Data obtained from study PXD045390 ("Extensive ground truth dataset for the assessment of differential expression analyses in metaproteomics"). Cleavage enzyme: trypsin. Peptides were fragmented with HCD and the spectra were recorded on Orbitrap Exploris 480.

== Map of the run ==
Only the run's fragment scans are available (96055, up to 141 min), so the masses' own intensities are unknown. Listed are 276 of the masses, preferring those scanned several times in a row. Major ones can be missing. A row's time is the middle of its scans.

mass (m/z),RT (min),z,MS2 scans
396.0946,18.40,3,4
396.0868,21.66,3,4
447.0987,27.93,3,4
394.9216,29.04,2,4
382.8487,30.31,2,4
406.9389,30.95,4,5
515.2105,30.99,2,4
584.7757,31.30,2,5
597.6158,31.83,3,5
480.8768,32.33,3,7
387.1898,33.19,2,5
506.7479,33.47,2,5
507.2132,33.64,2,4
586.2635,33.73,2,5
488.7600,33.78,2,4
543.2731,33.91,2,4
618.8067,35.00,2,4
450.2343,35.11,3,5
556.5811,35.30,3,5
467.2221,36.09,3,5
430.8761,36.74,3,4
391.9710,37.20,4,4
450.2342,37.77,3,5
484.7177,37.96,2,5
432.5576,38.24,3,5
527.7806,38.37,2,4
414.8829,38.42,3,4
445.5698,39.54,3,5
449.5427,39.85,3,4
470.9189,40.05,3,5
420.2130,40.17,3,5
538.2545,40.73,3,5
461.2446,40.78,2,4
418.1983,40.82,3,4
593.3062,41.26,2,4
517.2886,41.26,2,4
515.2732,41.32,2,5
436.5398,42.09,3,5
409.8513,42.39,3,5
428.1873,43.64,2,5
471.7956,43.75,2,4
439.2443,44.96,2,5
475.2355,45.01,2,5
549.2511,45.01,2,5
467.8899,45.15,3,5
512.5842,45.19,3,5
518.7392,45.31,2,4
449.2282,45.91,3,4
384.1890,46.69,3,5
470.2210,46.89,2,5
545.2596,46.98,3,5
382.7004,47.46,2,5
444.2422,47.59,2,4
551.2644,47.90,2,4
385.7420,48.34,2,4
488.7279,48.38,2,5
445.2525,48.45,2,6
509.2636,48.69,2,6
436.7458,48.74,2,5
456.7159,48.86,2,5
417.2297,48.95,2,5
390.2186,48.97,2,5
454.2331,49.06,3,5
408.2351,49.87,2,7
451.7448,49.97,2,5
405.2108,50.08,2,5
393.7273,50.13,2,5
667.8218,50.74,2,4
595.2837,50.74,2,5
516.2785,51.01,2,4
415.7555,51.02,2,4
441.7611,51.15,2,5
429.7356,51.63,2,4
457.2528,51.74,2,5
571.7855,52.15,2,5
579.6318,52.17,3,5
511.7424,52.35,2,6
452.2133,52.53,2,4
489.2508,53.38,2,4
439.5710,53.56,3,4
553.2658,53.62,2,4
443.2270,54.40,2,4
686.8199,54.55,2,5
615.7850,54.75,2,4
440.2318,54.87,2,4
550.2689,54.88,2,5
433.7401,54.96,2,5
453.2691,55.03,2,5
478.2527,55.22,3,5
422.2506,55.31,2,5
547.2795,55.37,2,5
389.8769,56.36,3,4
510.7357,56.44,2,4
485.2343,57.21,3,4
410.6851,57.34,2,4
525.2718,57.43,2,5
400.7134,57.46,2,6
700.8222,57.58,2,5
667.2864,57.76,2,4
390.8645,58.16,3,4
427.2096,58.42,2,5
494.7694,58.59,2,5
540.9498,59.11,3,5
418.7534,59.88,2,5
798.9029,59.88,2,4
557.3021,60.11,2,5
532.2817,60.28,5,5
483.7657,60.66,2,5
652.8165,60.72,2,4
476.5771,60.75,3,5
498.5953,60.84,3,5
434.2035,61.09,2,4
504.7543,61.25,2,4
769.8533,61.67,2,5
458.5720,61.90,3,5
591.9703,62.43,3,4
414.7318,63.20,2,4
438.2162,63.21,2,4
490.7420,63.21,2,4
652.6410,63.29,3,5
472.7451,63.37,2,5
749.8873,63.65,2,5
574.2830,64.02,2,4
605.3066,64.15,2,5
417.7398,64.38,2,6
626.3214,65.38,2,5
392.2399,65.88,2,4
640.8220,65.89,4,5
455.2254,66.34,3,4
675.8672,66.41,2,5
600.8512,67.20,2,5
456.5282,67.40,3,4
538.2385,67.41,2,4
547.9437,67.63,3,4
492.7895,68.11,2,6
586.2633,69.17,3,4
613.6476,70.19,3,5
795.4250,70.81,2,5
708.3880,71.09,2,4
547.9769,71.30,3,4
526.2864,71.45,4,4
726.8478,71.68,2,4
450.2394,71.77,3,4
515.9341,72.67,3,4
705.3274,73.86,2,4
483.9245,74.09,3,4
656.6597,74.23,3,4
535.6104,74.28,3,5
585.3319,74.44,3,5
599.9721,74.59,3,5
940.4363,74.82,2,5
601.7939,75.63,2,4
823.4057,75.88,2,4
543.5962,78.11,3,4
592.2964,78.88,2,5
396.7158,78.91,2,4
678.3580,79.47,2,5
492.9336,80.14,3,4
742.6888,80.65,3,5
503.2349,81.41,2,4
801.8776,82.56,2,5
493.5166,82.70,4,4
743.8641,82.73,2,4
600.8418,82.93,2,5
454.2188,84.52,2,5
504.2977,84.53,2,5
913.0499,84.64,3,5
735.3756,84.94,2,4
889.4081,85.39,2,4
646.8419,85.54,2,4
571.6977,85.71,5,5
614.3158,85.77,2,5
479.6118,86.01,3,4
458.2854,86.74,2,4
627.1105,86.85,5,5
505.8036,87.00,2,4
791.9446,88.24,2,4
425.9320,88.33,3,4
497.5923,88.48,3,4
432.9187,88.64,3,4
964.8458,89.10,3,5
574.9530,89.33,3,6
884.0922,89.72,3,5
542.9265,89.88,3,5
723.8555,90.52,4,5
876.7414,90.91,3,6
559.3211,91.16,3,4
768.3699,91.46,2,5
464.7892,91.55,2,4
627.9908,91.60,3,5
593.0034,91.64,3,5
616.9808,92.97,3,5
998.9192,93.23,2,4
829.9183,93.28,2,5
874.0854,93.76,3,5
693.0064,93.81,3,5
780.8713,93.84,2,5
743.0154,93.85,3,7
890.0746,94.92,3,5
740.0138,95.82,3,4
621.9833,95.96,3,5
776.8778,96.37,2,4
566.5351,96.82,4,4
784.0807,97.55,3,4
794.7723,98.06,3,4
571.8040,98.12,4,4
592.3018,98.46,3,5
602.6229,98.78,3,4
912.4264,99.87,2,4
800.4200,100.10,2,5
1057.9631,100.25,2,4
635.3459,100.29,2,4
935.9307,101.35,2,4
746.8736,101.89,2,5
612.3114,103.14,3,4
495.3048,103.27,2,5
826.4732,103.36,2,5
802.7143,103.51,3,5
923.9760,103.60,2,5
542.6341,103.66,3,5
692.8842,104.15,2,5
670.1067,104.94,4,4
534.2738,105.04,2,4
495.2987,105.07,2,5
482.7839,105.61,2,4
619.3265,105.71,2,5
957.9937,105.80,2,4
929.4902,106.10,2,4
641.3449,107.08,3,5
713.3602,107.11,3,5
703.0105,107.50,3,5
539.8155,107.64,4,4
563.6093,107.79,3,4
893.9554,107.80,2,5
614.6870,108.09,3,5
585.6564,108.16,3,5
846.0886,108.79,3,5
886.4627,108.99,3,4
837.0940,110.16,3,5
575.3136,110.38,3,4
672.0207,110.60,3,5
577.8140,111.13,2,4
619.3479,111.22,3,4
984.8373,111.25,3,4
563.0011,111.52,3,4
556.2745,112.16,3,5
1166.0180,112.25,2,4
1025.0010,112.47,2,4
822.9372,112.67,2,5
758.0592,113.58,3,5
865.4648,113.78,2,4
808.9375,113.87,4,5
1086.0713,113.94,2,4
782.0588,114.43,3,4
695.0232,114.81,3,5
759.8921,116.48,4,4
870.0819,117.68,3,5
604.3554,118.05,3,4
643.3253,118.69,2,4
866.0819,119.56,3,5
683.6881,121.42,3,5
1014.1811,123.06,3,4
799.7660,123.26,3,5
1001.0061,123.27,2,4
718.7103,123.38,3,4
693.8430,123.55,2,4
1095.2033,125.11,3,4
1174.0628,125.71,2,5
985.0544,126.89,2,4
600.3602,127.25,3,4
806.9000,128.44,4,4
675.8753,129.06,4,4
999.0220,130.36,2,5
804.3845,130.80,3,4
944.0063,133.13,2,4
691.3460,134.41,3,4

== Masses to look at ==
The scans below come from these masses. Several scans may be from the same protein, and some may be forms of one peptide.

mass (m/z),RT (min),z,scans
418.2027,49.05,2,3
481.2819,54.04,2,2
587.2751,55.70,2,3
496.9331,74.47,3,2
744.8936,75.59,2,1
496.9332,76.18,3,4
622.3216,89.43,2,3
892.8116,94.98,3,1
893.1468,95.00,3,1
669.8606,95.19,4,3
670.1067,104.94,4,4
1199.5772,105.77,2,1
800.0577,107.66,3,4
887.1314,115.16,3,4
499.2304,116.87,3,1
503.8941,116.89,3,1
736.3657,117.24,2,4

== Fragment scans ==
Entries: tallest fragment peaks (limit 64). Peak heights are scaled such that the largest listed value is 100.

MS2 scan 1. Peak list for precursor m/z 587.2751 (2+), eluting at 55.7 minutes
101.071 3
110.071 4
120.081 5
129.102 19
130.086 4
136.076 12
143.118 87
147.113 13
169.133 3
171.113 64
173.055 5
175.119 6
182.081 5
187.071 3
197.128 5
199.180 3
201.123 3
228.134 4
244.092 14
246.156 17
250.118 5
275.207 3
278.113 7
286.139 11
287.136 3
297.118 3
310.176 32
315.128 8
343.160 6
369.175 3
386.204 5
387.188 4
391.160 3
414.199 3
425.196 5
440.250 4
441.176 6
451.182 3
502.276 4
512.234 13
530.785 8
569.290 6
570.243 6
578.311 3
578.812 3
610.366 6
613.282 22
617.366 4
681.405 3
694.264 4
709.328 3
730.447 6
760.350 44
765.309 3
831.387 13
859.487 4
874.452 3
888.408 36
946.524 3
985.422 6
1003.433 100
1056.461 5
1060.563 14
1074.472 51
Ion assignments:
- 147.11: y1
- 310.18: y2
- 512.23: y4
- 613.28: y5
- 760.35: y6
- 831.39: y7
- 888.41: y8
- 1003.43: y9
- 1074.47: y10
- 171.11: b2
- 286.14: b3
- 343.16: b4
- 414.20: b5
- 129.10: y1-H2O
- 130.09: y1-NH3
- 985.42: y9-H2O
- 1056.46: y10-H2O
- 143.12: a2
- 386.20: a5
- 173.06: DG internal
- 187.07: AD internal
- 244.09: ADG internal
- 315.13: ADGA internal
- 391.16: DGAF internal
- 451.18: FTSD internal
- 120.08: immonium F
- 136.08: immonium Y
Assignment: VADGAFTSDYK [0.99]
Source protein: Signal peptidase I (sipS, Q1MJ55, Rhizobium johnstonii)

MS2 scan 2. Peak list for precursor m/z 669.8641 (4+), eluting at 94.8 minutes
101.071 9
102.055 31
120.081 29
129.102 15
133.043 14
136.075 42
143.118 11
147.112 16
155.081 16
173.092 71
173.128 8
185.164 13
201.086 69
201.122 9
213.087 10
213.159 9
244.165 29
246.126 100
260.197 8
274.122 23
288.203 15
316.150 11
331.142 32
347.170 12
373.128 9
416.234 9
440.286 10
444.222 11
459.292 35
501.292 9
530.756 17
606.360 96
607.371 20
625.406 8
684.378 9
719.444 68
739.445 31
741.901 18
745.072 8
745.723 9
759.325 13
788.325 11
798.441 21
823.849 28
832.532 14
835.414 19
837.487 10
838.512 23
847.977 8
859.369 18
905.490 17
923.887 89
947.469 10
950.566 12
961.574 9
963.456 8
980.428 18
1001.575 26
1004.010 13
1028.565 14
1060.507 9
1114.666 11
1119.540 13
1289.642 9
Ion assignments:
- 147.11: y1
- 244.17: y2
- 440.29: y4
- 625.41: y6
- 739.45: y7
- 838.51: y8
- 1001.58: y9
- 501.29: y9++
- 1114.67: y10
- 607.37: y11++
- 745.07: y21+++
- 274.12: b2
- 331.14: b3
- 444.22: b4
- 129.10: y1-H2O
- 133.04: a1
- 246.13: a2
- 416.23: a4
- 316.15: VTD internal
- 101.07: immonium Q
- 136.08: immonium Y
Assignment: C[+57.0215]IGLPGDHIQVTDGVLYVNGKPVPK [0.90]
Source protein: Signal peptidase I (sipS, Q1MJ55, Rhizobium johnstonii)
Probable second peptide in the scan: AEAGEDVLSHPHSEEEEILFAQIK (4+), giving b2 201.09, y2 260.20, y4 459.29, y5 606.36, y6 719.44, y7 832.53, y8 961.57

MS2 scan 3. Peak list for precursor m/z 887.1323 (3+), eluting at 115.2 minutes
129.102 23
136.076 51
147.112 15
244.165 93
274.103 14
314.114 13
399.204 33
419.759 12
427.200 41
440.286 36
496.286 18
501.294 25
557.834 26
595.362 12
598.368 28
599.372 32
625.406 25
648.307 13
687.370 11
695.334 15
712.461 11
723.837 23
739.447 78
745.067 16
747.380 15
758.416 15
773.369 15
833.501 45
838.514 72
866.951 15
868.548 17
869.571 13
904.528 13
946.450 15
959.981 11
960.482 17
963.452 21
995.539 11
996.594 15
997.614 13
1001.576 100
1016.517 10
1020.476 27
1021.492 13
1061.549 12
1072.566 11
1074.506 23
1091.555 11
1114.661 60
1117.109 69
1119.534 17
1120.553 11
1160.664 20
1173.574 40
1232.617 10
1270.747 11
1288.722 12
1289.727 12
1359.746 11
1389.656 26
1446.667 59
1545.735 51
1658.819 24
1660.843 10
Compared with scan 2, this peptide measures about 17.05 Da lighter. Recurring here: scan 2's y2, y4, y6, y7, y8, y9, y9++ and y10.
Ion assignments:
- 147.11: y1
- 244.17: y2
- 440.29: y4
- 625.41: y6
- 739.45: y7
- 838.51: y8
- 419.76: y8++
- 1001.58: y9
- 501.29: y9++
- 1114.66: y10
- 557.83: y10++
- 1270.75: y12
- 1117.11: y21++
- 314.11: b3
- 427.20: b4
- 946.45: b9
- 1074.51: b10
- 1173.57: b11
- 1389.66: b13
- 695.33: b13++
- 1446.67: b14
- 723.84: b14++
- 1545.74: b15
- 773.37: b15++
- 1658.82: b16
- 129.10: y1-H2O
- 399.20: a4
- 274.10: TDG internal
- 648.31: PGDHIQ internal
- 136.08: immonium Y
Assignment: C[+39.9949]IGLPGDHIQVTDGVLYVNGKPVPK [0.70]
Source protein: Signal peptidase I (sipS, Q1MJ55, Rhizobium johnstonii), if the peptide is right

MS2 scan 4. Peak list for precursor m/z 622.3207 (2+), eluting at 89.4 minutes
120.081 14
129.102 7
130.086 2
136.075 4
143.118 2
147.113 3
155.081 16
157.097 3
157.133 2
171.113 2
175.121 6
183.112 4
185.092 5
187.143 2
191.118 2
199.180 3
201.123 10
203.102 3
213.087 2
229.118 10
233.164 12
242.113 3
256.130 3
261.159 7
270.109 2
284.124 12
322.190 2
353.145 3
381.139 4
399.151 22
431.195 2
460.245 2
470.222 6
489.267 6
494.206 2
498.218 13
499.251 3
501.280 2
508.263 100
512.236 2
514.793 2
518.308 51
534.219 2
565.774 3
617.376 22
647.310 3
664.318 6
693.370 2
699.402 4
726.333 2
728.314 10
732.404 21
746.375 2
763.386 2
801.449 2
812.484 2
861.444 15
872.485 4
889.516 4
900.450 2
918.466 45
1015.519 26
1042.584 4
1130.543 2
Ion assignments:
- 175.12: y1
- 322.19: y2
- 518.31: y4
- 617.38: y5
- 732.40: y6
- 861.44: y7
- 918.47: y8
- 1015.52: y9
- 508.26: y9++
- 1130.54: y10
- 565.77: y10++
- 229.12: b2
- 512.24: b5
- 726.33: b7
- 501.28: y4-NH3
- 900.45: y8-H2O
- 201.12: a2
- 155.08: PG internal
- 185.09: DP-CO internal
- 213.09: DP internal
- 270.11: DPG internal
- 284.12: PGE internal
- 399.15: DPGE internal
- 498.22: PGEDV internal
- 120.08: immonium F
Assignment: LDPGEDVPVFR [0.99]
Source protein: Signal peptidase I (sipS, Q1MJ55, Rhizobium johnstonii)

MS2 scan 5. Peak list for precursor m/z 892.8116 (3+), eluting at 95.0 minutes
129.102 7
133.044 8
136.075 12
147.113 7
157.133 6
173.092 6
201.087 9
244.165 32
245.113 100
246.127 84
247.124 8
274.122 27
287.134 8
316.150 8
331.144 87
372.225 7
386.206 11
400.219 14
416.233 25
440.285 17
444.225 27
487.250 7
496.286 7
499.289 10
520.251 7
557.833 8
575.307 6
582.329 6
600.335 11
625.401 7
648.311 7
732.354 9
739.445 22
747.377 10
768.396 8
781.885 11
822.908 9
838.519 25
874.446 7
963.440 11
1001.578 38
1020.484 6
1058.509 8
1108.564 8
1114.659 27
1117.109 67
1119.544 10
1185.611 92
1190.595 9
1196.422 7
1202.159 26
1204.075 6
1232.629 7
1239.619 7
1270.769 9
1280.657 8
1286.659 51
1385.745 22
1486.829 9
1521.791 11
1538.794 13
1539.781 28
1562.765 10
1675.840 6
The same neutral mass as scan 2, at another charge and at about the same time. Recurring here: that scan's y1, y2, y4, y6, y7, y8, y9 and y10.
Ion assignments:
- 147.11: y1
- 244.17: y2
- 440.29: y4
- 625.40: y6
- 739.45: y7
- 838.52: y8
- 1001.58: y9
- 1114.66: y10
- 557.83: y10++
- 1270.77: y12
- 1486.83: y14
- 1117.11: y21++
- 1202.16: y23++
- 274.12: b2
- 331.14: b3
- 444.23: b4
- 1190.60: b11
- 732.35: b14++
- 1562.77: b15
- 781.89: b15++
- 1675.84: b16
- 129.10: y1-H2O
- 133.04: a1
- 246.13: a2
- 416.23: a4
- 316.15: VTD internal
- 520.25: PGDHI internal
- 648.31: PGDHIQ internal
- 136.08: immonium Y
Assignment: C[+57.0215]IGLPGDHIQVTDGVLYVNGKPVPK [0.99]
Source protein: Signal peptidase I (sipS, Q1MJ55, Rhizobium johnstonii)
Probable second peptide in the scan: AISGAVTPDEGVITLEGR (2+), giving b5 400.22, b6 499.29, b7 600.34, y11 1185.61, y12 1286.66

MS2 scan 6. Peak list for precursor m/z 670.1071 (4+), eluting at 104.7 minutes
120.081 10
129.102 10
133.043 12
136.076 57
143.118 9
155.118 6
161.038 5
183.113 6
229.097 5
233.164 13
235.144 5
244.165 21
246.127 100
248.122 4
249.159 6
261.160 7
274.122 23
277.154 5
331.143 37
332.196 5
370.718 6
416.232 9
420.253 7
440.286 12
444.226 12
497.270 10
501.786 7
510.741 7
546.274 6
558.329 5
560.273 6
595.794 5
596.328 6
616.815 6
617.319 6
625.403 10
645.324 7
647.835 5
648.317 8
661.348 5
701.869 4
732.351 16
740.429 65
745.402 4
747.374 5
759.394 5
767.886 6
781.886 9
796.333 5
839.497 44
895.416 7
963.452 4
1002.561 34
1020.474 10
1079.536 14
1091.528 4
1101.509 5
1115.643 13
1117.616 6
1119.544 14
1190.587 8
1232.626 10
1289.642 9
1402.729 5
Relative to scan 2, this peptide measures about 0.97 Da heavier. The peaks in common include that scan's b2, b3, b4, y2, y4 and y6. Moved by the same mass, divided by the ion's charge: that scan's y7 to 740.43, y8 to 839.50, y9 to 1002.56, y9++ to 501.79, y10 to 1115.64.
Ion assignments:
- 244.17: y2
- 440.29: y4
- 625.40: y6
- 740.43: y7
- 370.72: y7++
- 839.50: y8
- 420.25: y8++
- 1002.56: y9
- 501.79: y9++
- 1115.64: y10
- 558.33: y10++
- 745.40: y21+++
- 274.12: b2
- 331.14: b3
- 444.23: b4
- 1091.53: b10
- 546.27: b10++
- 1190.59: b11
- 732.35: b14++
- 781.89: b15++
- 129.10: y1-H2O
- 133.04: a1
- 246.13: a2
- 416.23: a4
- 249.16: LY-CO internal
- 277.15: LY internal
- 136.08: immonium Y
Assignment: C[+57.0215]IGLPGDHIQVTDGVLYVN[+0.9840]GKPVPK [0.99]
Source protein: Signal peptidase I (sipS, Q1MJ55, Rhizobium johnstonii)

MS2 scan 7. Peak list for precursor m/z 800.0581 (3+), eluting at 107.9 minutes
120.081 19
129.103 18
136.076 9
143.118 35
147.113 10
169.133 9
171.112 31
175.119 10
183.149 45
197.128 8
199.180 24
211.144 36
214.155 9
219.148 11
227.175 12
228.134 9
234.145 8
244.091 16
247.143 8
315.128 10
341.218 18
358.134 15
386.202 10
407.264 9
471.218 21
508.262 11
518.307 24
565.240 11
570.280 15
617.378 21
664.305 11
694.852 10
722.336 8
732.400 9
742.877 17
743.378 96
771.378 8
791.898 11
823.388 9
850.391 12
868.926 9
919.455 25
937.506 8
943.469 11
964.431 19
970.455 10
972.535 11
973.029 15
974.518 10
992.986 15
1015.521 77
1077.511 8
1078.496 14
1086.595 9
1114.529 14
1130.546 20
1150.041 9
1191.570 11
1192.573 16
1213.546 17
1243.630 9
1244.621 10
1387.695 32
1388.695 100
Compared with scan 4, the neutral mass is about 1154.53 Da heavier. Shared peaks include that scan's y1, y4, y5, y6, y9, y9++ and y10.
Ion assignments:
- 175.12: y1
- 518.31: y4
- 617.38: y5
- 732.40: y6
- 1015.52: y9
- 508.26: y9++
- 1130.55: y10
- 1243.63: y11
- 868.93: y15++
- 919.46: y16++
- 992.99: y17++
- 1114.53: y20++
- 1150.04: y21++
- 171.11: b2
- 143.12: a2
- 244.09: ADG internal
- 315.13: ADGA internal
- 120.08: immonium F
- 136.08: immonium Y
Assignment: VADGAFTSDYKLDPGEDVPVFR [0.99]
Source protein: Signal peptidase I (sipS, Q1MJ55, Rhizobium johnstonii)

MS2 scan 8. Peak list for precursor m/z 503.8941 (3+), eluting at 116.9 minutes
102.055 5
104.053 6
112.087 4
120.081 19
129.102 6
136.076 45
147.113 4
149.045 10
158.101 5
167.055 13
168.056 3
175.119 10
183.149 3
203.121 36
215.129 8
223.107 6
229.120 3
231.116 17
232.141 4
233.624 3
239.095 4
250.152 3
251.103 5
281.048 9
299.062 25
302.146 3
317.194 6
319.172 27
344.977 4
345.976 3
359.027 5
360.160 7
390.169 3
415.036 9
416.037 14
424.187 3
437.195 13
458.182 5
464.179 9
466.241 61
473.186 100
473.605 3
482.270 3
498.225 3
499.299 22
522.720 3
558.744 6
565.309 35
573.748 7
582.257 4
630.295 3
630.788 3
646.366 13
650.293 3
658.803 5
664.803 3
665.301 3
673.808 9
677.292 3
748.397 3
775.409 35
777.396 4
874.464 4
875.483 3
Ion assignments:
- 175.12: y1
- 232.14: y2
- 319.17: y3
- 466.24: y4
- 233.62: y4++
- 565.31: y5
- 573.75: y10++
- 630.30: y11++
- 673.81: y12++
- 251.10: b2
- 302.15: y3-NH3
- 664.80: y12-H2O++
- 665.30: y12-NH3++
- 223.11: a2
- 498.23: parent-NH3+++
- 112.09: immonium R-NH3
- 120.08: immonium F
- 136.08: immonium Y
Assignment: YSLPFSPDVFSGR plus a calcium ion in place of two protons (+37.947 Da), site not determined [0.90]
Source protein: Signal peptidase I (sipS, Q1MJ55, Rhizobium johnstonii)

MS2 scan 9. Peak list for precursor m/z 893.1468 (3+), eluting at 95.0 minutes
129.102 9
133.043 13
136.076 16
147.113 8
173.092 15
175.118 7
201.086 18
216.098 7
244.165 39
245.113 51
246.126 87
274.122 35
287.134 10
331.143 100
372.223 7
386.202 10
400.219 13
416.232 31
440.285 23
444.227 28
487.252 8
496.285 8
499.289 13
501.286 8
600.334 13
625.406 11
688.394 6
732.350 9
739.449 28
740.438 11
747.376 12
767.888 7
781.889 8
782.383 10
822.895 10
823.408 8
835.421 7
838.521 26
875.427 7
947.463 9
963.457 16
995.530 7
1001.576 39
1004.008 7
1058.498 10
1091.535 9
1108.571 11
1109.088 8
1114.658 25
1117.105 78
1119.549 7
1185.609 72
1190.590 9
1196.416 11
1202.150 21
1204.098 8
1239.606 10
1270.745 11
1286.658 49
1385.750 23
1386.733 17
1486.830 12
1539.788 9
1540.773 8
Ion assignments:
- 147.11: y1
- 244.17: y2
- 440.29: y4
- 625.41: y6
- 739.45: y7
- 838.52: y8
- 1001.58: y9
- 501.29: y9++
- 1114.66: y10
- 1270.75: y12
- 1486.83: y14
- 1117.11: y21++
- 1202.15: y23++
- 274.12: b2
- 331.14: b3
- 444.23: b4
- 963.46: b9
- 1091.54: b10
- 1190.59: b11
- 732.35: b14++
- 781.89: b15++
- 129.10: y1-H2O
- 1108.57: y21-NH3++
- 133.04: a1
- 246.13: a2
- 416.23: a4
- 136.08: immonium Y
Assignment: C[+57.0215]IGLPGDHIQVTDGVLYVNGKPVPK isolated at M+1 [0.99]
Source protein: Signal peptidase I (sipS, Q1MJ55, Rhizobium johnstonii)

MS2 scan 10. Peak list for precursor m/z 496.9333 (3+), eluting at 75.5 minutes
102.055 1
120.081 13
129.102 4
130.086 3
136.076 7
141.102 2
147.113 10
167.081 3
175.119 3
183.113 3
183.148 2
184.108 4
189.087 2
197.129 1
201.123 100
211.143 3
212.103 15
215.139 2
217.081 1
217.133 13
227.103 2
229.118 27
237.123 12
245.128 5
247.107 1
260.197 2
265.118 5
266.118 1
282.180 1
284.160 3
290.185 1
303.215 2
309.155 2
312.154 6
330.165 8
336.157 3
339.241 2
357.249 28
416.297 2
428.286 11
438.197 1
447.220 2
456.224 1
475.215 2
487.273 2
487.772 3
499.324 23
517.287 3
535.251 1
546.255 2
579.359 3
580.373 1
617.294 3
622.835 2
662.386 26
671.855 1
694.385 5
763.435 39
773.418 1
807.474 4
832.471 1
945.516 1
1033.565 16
Ion assignments:
- 175.12: y1
- 303.22: y2
- 416.30: y3
- 579.36: y4
- 290.19: y4++
- 694.39: y5
- 807.47: y6
- 1033.57: y8
- 517.29: y8++
- 622.84: y10++
- 245.13: b2
- 456.22: b4
- 217.13: a2
- 102.06: immonium E
- 120.08: immonium F
- 136.08: immonium Y
Assignment: FPPNPEIDYIKR [0.99]
Source protein: Signal peptidase I (sipS, Q1MJ55, Rhizobium johnstonii)
Probable second peptide in the scan: DLTYAAPLK (2+), giving y1 147.11, b2 229.12, y2 260.20, b3 330.17, y3 357.25, y4 428.29, y5 499.32, y6 662.39, y7 763.44

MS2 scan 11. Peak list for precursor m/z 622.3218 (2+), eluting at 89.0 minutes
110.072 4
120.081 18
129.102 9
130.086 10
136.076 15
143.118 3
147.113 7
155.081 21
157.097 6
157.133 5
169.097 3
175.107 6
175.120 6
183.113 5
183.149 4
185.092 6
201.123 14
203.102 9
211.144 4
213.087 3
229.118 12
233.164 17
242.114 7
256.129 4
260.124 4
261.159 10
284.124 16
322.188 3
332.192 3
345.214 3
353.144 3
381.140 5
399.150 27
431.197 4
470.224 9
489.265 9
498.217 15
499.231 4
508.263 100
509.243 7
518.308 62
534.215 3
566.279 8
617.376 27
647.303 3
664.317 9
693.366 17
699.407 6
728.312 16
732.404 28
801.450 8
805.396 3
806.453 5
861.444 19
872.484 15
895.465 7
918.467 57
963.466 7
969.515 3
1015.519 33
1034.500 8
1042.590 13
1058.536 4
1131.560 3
Same precursor as scan 4 and at about the same time. The peaks in common include scan 4's y2, y4, y5, y6, y7, y8, y9 and y9++.
Ion assignments:
- 175.12: y1
- 322.19: y2
- 518.31: y4
- 617.38: y5
- 732.40: y6
- 861.44: y7
- 918.47: y8
- 1015.52: y9
- 508.26: y9++
- 229.12: b2
- 201.12: a2
- 155.08: PG internal
- 185.09: DP-CO internal
- 213.09: DP internal
- 284.12: PGE internal
- 399.15: DPGE internal
- 498.22: PGEDV internal
- 120.08: immonium F
Assignment: LDPGEDVPVFR [0.99]
Source protein: Signal peptidase I (sipS, Q1MJ55, Rhizobium johnstonii)

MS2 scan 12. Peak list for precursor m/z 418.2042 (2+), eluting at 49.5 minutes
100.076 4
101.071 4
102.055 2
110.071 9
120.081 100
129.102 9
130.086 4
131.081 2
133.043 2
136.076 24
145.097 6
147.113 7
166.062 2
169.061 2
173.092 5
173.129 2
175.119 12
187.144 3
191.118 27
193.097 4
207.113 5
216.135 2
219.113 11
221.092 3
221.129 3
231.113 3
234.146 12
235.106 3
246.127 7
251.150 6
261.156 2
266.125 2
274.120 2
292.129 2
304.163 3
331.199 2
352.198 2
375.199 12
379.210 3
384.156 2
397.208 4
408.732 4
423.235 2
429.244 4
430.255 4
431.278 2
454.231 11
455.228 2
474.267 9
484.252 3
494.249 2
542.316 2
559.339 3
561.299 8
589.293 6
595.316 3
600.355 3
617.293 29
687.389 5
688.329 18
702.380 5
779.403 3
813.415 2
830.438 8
Ion assignments:
- 147.11: y1
- 234.15: y2
- 397.21: y3
- 454.23: y4
- 617.29: y5
- 688.33: y6
- 219.11: b2
- 129.10: y1-H2O
- 130.09: y1-NH3
- 216.14: y2-H2O
- 191.12: a2
- 193.10: YG-CO internal
- 207.11: AY-CO internal
- 221.09: YG internal
- 235.11: AY internal
- 292.13: AYG internal
- 384.16: YGY internal
- 120.08: immonium F
- 136.08: immonium Y
Assignment: FAYGYSK [0.99]
Source protein: Signal peptidase I (sipS, Q1MJ55, Rhizobium johnstonii)

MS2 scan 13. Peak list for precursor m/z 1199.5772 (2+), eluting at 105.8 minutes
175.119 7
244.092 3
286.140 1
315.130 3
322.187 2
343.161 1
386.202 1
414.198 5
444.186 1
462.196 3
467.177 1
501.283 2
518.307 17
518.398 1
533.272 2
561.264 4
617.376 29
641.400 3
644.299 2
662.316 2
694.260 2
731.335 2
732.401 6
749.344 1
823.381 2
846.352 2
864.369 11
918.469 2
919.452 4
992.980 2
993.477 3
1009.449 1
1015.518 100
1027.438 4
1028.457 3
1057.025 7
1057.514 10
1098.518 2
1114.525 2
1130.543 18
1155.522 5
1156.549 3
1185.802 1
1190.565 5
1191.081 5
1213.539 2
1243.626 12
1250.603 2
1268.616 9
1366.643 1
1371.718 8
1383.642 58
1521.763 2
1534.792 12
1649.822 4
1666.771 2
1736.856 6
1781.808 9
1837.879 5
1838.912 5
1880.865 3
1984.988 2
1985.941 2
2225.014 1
Same neutral mass as scan 7, in a different charge state, but 2 min earlier. Recurring here: that scan's y5, y6, y9, y10, y11, y16++, y17++ and y20++.
Ion assignments:
- 175.12: y1
- 322.19: y2
- 518.31: y4
- 617.38: y5
- 732.40: y6
- 918.47: y8
- 1015.52: y9
- 1130.54: y10
- 1243.63: y11
- 1371.72: y12
- 1534.79: y13
- 1649.82: y14
- 1736.86: y15
- 1837.88: y16
- 919.45: y16++
- 1984.99: y17
- 992.98: y17++
- 1057.03: y19++
- 1114.53: y20++
- 286.14: b3
- 343.16: b4
- 414.20: b5
- 561.26: b6
- 662.32: b7
- 749.34: b8
- 864.37: b9
- 1027.44: b10
- 1155.52: b11
- 1268.62: b12
- 1383.64: b13
- 1666.77: b16
- 1781.81: b17
- 1880.87: b18
- 501.28: y4-NH3
- 644.30: b7-H2O
- 731.34: b8-H2O
- 846.35: b9-H2O
- 1250.60: b12-H2O
- 386.20: a5
- 533.27: a6
- 1190.57: parent-H2O++
- 1191.08: parent-NH3++
- 244.09: ADG internal
- 315.13: ADGA internal
- 467.18: TSDY internal
- 993.48: y17++ iso1
Assignment: VADGAFTSDYKLDPGEDVPVFR [0.99]
Source protein: Signal peptidase I (sipS, Q1MJ55, Rhizobium johnstonii)

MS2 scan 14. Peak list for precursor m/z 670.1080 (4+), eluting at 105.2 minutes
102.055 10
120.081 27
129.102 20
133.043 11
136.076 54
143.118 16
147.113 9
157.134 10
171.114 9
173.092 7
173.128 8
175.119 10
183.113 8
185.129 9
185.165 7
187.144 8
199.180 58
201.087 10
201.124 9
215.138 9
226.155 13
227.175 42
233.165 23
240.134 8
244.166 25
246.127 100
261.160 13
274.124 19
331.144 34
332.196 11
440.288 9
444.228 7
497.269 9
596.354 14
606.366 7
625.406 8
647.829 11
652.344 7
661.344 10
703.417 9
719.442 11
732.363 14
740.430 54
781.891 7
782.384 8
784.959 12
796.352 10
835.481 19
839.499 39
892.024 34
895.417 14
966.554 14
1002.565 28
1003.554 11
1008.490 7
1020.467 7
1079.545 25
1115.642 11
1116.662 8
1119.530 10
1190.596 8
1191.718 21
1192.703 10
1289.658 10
The same precursor as scan 6 and at about the same time. Shared peaks include that scan's b15++, y2, y4, y6, y7, y8, y9 and y10.
Ion assignments:
- 147.11: y1
- 244.17: y2
- 440.29: y4
- 625.41: y6
- 740.43: y7
- 839.50: y8
- 1002.57: y9
- 1115.64: y10
- 274.12: b2
- 331.14: b3
- 444.23: b4
- 1190.60: b11
- 781.89: b15++
- 129.10: y1-H2O
- 226.16: y2-H2O
- 133.04: a1
- 246.13: a2
- 143.12: IG-CO internal
- 171.11: IG internal
- 173.13: VT-CO internal
- 183.11: VT-H2O internal
- 201.12: VT internal
- 136.08: immonium Y
Assignment: C[+57.0215]IGLPGDHIQVTDGVLYVN[+0.9840]GKPVPK [0.98]
Source protein: Signal peptidase I (sipS, Q1MJ55, Rhizobium johnstonii)

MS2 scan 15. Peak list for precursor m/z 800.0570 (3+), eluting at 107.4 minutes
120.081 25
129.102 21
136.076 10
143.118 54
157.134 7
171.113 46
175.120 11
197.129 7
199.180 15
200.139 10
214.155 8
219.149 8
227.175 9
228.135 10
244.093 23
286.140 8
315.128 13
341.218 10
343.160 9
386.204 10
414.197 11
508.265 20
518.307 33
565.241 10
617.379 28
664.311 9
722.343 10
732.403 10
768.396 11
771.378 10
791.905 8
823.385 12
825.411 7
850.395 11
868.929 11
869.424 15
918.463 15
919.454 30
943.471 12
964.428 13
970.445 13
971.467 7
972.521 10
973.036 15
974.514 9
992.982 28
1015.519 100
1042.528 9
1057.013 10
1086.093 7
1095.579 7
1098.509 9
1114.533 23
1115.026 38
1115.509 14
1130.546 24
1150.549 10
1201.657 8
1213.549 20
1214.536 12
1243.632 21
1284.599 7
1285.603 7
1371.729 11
Same precursor as scan 7 and at about the same time. The peaks in common include scan 7's y9, y9++, y10, y11, y15++, y16++, y17++ and y20++.
Ion assignments:
- 175.12: y1
- 518.31: y4
- 617.38: y5
- 732.40: y6
- 918.46: y8
- 1015.52: y9
- 508.27: y9++
- 1130.55: y10
- 1243.63: y11
- 1371.73: y12
- 825.41: y14++
- 868.93: y15++
- 919.45: y16++
- 992.98: y17++
- 1057.01: y19++
- 1114.53: y20++
- 171.11: b2
- 286.14: b3
- 343.16: b4
- 414.20: b5
- 143.12: a2
- 386.20: a5
- 197.13: VP internal
- 244.09: ADG internal
- 315.13: ADGA internal
- 120.08: immonium F
- 136.08: immonium Y
- 869.42: y15++ iso1
- 1115.03: y20++ iso1
Assignment: VADGAFTSDYKLDPGEDVPVFR [0.99]
Source protein: Signal peptidase I (sipS, Q1MJ55, Rhizobium johnstonii)

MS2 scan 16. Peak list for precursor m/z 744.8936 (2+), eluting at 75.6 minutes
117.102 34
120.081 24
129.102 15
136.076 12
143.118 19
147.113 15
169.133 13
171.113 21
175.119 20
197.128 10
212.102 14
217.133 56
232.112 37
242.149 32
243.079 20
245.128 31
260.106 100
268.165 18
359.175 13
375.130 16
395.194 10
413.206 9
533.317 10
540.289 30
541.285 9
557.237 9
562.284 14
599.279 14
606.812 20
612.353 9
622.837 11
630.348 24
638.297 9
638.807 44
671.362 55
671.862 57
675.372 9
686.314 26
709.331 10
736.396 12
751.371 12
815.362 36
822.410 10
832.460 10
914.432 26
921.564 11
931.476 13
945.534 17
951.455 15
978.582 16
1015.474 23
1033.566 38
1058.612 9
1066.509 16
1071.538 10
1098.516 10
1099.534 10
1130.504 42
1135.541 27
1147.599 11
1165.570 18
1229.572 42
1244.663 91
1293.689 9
The same neutral mass as scan 10, at another charge and at about the same time. The peaks in common include that scan's b2, y1, y8 and y10++.
Ion assignments:
- 175.12: y1
- 1033.57: y8
- 1147.60: y9
- 1244.66: y10
- 622.84: y10++
- 671.36: y11++
- 245.13: b2
- 217.13: a2
- 120.08: immonium F
- 136.08: immonium Y
- 671.86: y11++ iso1
Assignment: FPPNPEIDYIKR [0.90]
Source protein: Signal peptidase I (sipS, Q1MJ55, Rhizobium johnstonii)
Probable second peptide in the scan: VC[+57.0215]VDTVESGFM[+15.9949]TK (2+), giving y1 147.11, b2 260.11, b3 359.18, y3 395.19, y6 686.31, y7 815.36, y8 914.43, y9 1015.47, y10 1130.50, y11 1229.57

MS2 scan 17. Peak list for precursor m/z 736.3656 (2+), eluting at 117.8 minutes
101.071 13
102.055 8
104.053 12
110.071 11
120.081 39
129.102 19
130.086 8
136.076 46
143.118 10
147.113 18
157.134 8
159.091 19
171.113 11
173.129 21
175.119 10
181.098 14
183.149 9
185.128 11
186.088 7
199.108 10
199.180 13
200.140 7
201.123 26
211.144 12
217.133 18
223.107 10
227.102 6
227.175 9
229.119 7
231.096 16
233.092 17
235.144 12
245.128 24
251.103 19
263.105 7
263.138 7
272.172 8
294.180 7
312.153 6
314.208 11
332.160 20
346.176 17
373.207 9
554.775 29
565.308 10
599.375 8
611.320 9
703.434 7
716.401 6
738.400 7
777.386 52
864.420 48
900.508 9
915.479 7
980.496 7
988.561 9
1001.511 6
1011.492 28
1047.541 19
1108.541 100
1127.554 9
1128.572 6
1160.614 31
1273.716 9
Against scan 8, this peptide measures about 37.94 Da lighter. Shared peaks include that scan's b2, y1 and y5. Shifted by that mass, divided by the ion's charge: scan 8's y10++ to 554.78, y11++ to 611.32.
Ion assignments:
- 175.12: y1
- 565.31: y5
- 777.39: y7
- 864.42: y8
- 1011.49: y9
- 1108.54: y10
- 554.78: y10++
- 611.32: y11++
- 251.10: b2
- 332.16: y6-NH3++
- 233.09: b2-H2O
- 346.18: b3-H2O
- 223.11: a2
- 173.13: SL-CO internal
- 183.15: LP-CO internal
- 201.12: SL internal
- 211.14: LP internal
- 217.13: PF-CO internal
- 245.13: PF internal
- 312.15: PDV internal
- 120.08: immonium F
- 136.08: immonium Y
Assignment: YSLPFSPDVFSGR [0.99]
Source protein: Signal peptidase I (sipS, Q1MJ55, Rhizobium johnstonii)

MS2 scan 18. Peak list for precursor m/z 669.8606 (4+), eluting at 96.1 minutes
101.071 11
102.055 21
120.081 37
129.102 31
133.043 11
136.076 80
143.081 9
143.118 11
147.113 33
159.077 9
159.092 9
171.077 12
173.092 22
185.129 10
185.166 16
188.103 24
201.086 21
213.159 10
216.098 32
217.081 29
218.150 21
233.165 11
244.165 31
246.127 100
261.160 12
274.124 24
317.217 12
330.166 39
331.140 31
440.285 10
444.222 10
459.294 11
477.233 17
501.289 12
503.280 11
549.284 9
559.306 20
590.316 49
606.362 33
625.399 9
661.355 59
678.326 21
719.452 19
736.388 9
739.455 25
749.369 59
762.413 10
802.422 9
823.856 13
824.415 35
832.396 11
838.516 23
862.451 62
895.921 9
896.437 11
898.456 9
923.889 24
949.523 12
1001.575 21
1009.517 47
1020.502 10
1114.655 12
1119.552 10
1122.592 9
The same neutral mass as scan 5, at another charge. Recurring here: scan 5's y1, y2, y4, y6, y7, y8, y9 and y10.
Ion assignments:
- 147.11: y1
- 244.17: y2
- 440.29: y4
- 625.40: y6
- 739.46: y7
- 838.52: y8
- 1001.58: y9
- 501.29: y9++
- 1114.66: y10
- 274.12: b2
- 331.14: b3
- 444.22: b4
- 129.10: y1-H2O
- 133.04: a1
- 246.13: a2
- 101.07: immonium Q
- 136.08: immonium Y
Assignment: C[+57.0215]IGLPGDHIQVTDGVLYVNGKPVPK [0.90]
Source protein: Signal peptidase I (sipS, Q1MJ55, Rhizobium johnstonii)

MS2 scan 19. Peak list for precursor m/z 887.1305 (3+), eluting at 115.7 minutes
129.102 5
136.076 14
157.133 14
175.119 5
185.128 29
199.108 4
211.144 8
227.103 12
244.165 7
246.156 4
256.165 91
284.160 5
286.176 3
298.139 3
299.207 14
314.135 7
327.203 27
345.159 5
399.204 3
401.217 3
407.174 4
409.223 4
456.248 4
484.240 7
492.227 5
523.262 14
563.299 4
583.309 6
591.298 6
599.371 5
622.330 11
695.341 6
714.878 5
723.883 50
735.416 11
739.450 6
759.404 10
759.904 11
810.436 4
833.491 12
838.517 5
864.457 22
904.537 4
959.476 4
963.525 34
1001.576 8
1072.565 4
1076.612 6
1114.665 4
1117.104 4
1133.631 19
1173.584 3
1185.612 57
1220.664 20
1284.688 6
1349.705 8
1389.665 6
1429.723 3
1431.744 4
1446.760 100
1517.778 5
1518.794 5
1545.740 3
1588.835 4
Ion assignments:
- 244.17: y2
- 739.45: y7
- 838.52: y8
- 1001.58: y9
- 1114.67: y10
- 1117.10: y21++
- 1173.58: b11
- 1389.67: b13
- 695.34: b13++
- 1545.74: b15
- 129.10: y1-H2O
- 735.42: y14-NH3++
- 136.08: immonium Y
Assignment: C[+39.9949]IGLPGDHIQVTDGVLYVNGKPVPK [0.35]
Source protein: Signal peptidase I (sipS, Q1MJ55, Rhizobium johnstonii), if the peptide is right

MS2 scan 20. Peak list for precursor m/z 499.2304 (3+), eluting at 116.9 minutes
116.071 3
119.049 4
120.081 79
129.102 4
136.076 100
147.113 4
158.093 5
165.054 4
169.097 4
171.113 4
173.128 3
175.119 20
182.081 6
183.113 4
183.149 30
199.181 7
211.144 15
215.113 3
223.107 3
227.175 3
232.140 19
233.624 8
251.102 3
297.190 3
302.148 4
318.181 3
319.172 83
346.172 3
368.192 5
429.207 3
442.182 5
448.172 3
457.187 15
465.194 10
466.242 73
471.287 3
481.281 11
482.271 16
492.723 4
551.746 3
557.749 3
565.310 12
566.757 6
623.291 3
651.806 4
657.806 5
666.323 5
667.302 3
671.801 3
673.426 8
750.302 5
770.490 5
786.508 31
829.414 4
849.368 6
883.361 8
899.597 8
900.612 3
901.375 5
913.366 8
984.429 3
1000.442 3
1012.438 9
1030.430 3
Against scan 17, the neutral mass is about 23.95 Da heavier. Shared peaks include scan 17's b2, y1 and y5. Shifted by that mass, divided by the ion's charge: that scan's y10++ to 566.76, y11++ to 623.29.
Ion assignments:
- 175.12: y1
- 232.14: y2
- 319.17: y3
- 466.24: y4
- 233.62: y4++
- 565.31: y5
- 566.76: y10++
- 623.29: y11++
- 251.10: b2
- 158.09: y1-NH3
- 215.11: y2-NH3
- 302.15: y3-NH3
- 557.75: y10-H2O++
- 657.81: y12-H2O++
- 346.17: b3-H2O
- 913.37: b8-H2O
- 1012.44: b9-H2O
- 223.11: a2
- 183.15: LP-CO internal
- 211.14: LP internal
- 120.08: immonium F
- 136.08: immonium Y
Assignment: YSLPFSPDVFSGR + an aluminium ion in place of three protons (+23.958 Da) (site open) [0.90]
Source protein: Signal peptidase I (sipS, Q1MJ55, Rhizobium johnstonii)

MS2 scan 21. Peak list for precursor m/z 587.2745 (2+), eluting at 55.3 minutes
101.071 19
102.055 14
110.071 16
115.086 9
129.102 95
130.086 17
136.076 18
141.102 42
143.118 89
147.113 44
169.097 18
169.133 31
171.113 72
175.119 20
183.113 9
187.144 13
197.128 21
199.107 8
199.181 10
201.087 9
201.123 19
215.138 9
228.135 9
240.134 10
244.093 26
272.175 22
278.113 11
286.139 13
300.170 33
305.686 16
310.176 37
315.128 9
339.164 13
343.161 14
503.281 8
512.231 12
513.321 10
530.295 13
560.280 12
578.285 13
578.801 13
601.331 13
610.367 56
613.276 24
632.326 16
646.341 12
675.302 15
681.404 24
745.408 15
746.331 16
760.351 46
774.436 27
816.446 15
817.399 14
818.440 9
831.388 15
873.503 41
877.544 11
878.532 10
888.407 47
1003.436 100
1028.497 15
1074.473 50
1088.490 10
The same precursor as scan 1 and at about the same time. Recurring here: scan 1's y2, y4, y5, y6, y7, y8, y9 and y10.
Ion assignments:
- 147.11: y1
- 310.18: y2
- 512.23: y4
- 613.28: y5
- 760.35: y6
- 831.39: y7
- 888.41: y8
- 1003.44: y9
- 1074.47: y10
- 171.11: b2
- 286.14: b3
- 343.16: b4
- 129.10: y1-H2O
- 130.09: y1-NH3
- 143.12: a2
- 244.09: ADG internal
- 315.13: ADGA internal
- 136.08: immonium Y
Assignment: VADGAFTSDYK [0.99]
Source protein: Signal peptidase I (sipS, Q1MJ55, Rhizobium johnstonii)

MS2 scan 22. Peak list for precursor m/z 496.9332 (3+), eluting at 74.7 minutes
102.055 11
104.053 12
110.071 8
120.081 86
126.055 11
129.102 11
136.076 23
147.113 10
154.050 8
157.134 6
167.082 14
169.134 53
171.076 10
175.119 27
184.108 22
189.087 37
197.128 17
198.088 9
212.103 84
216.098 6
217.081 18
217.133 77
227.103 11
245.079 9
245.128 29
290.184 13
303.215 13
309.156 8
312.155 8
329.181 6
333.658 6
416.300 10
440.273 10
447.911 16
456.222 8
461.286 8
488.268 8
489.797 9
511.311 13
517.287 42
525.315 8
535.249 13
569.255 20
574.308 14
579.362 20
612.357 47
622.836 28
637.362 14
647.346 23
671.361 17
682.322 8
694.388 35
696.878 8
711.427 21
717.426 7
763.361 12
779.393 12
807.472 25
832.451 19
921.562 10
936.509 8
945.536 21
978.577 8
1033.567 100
The same precursor as scan 10. Recurring here: that scan's y3, y4, y4++, y5, y6, y8, y8++ and y10++.
Ion assignments:
- 175.12: y1
- 303.22: y2
- 416.30: y3
- 579.36: y4
- 290.18: y4++
- 694.39: y5
- 807.47: y6
- 936.51: y7
- 1033.57: y8
- 517.29: y8++
- 574.31: y9++
- 622.84: y10++
- 671.36: y11++
- 447.91: y11+++
- 245.13: b2
- 456.22: b4
- 682.32: b6
- 217.13: a2
- 184.11: PN-CO internal
- 212.10: PN internal
- 227.10: PE internal
- 309.16: PPN internal
- 535.25: PPNPE internal
- 102.06: immonium E
- 120.08: immonium F
- 136.08: immonium Y
Assignment: FPPNPEIDYIKR [0.99]
Source protein: Signal peptidase I (sipS, Q1MJ55, Rhizobium johnstonii)

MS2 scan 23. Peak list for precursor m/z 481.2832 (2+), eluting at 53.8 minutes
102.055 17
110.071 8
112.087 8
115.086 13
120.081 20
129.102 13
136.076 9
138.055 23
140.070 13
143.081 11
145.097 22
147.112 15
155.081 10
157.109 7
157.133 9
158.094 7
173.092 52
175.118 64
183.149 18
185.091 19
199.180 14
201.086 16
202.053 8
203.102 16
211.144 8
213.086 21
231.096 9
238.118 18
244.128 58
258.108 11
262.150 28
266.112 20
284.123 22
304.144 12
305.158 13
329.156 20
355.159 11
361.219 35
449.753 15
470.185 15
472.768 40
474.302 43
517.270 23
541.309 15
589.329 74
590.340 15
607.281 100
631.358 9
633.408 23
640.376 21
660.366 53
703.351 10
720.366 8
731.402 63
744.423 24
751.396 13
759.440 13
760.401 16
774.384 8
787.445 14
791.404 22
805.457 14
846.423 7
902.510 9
Ion assignments:
- 175.12: y1
- 633.41: y5
- 805.46: y7
- 329.16: b3
- 541.31: b5
- 640.38: b6
- 787.45: b7
- 157.11: y1-H2O
- 158.09: y1-NH3
- 305.16: y2-NH3
- 731.40: y6-NH3
- 262.15: b5-H2O++
- 472.77: parent-NH3++
- 112.09: immonium R-NH3
- 120.08: immonium F
Assignment: RGDIVVFR [0.99]
Source protein: Signal peptidase I (sipS, Q1MJ55, Rhizobium johnstonii)
Probable second peptide in the scan: TAAIPGYDR (2+), giving b2 173.09, b3 244.13, y5 607.28, y6 720.37, y7 791.40

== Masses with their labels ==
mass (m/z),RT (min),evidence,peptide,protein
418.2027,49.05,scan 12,FAYGYSK,sipS
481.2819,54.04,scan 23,RGDIVVFR,sipS
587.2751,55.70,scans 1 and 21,VADGAFTSDYK,sipS
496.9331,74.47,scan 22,FPPNPEIDYIKR,sipS
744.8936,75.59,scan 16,FPPNPEIDYIKR,sipS
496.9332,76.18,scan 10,FPPNPEIDYIKR,sipS
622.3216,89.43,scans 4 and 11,LDPGEDVPVFR,sipS
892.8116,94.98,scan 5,C[+57.0215]IGLPGDHIQVTDGVLYVNGKPVPK,sipS
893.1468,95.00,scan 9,C[+57.0215]IGLPGDHIQVTDGVLYVNGKPVPK isolated at M+1,sipS
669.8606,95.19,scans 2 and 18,C[+57.0215]IGLPGDHIQVTDGVLYVNGKPVPK,sipS
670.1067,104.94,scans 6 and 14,C[+57.0215]IGLPGDHIQVTDGVLYVN[+0.9840]GKPVPK,sipS
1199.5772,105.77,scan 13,VADGAFTSDYKLDPGEDVPVFR,sipS
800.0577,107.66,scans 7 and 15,VADGAFTSDYKLDPGEDVPVFR,sipS
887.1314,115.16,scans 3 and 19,C[+39.9949]IGLPGDHIQVTDGVLYVNGKPVPK (uncertain),"sipS, if the peptide is right"
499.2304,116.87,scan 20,"YSLPFSPDVFSGR plus an aluminium ion in place of three protons (+23.958 Da), site not determined",sipS
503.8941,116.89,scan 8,"YSLPFSPDVFSGR plus a calcium ion in place of two protons (+37.947 Da), site not determined",sipS
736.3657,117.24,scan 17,YSLPFSPDVFSGR,sipS

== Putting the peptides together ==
- Scans 1, 2, 4, 5, 6, 7, 8, 9, 10, 11, 12, 13, 14, 15, 16, 17, 18, 20, 21, 22 and 23: 8 peptides of Signal peptidase I (sipS, Q1MJ55, Rhizobium johnstonii). These scans cover residues 59-78 and 86-152 of its 247 residues. Scans 3 and 19 may belong here too.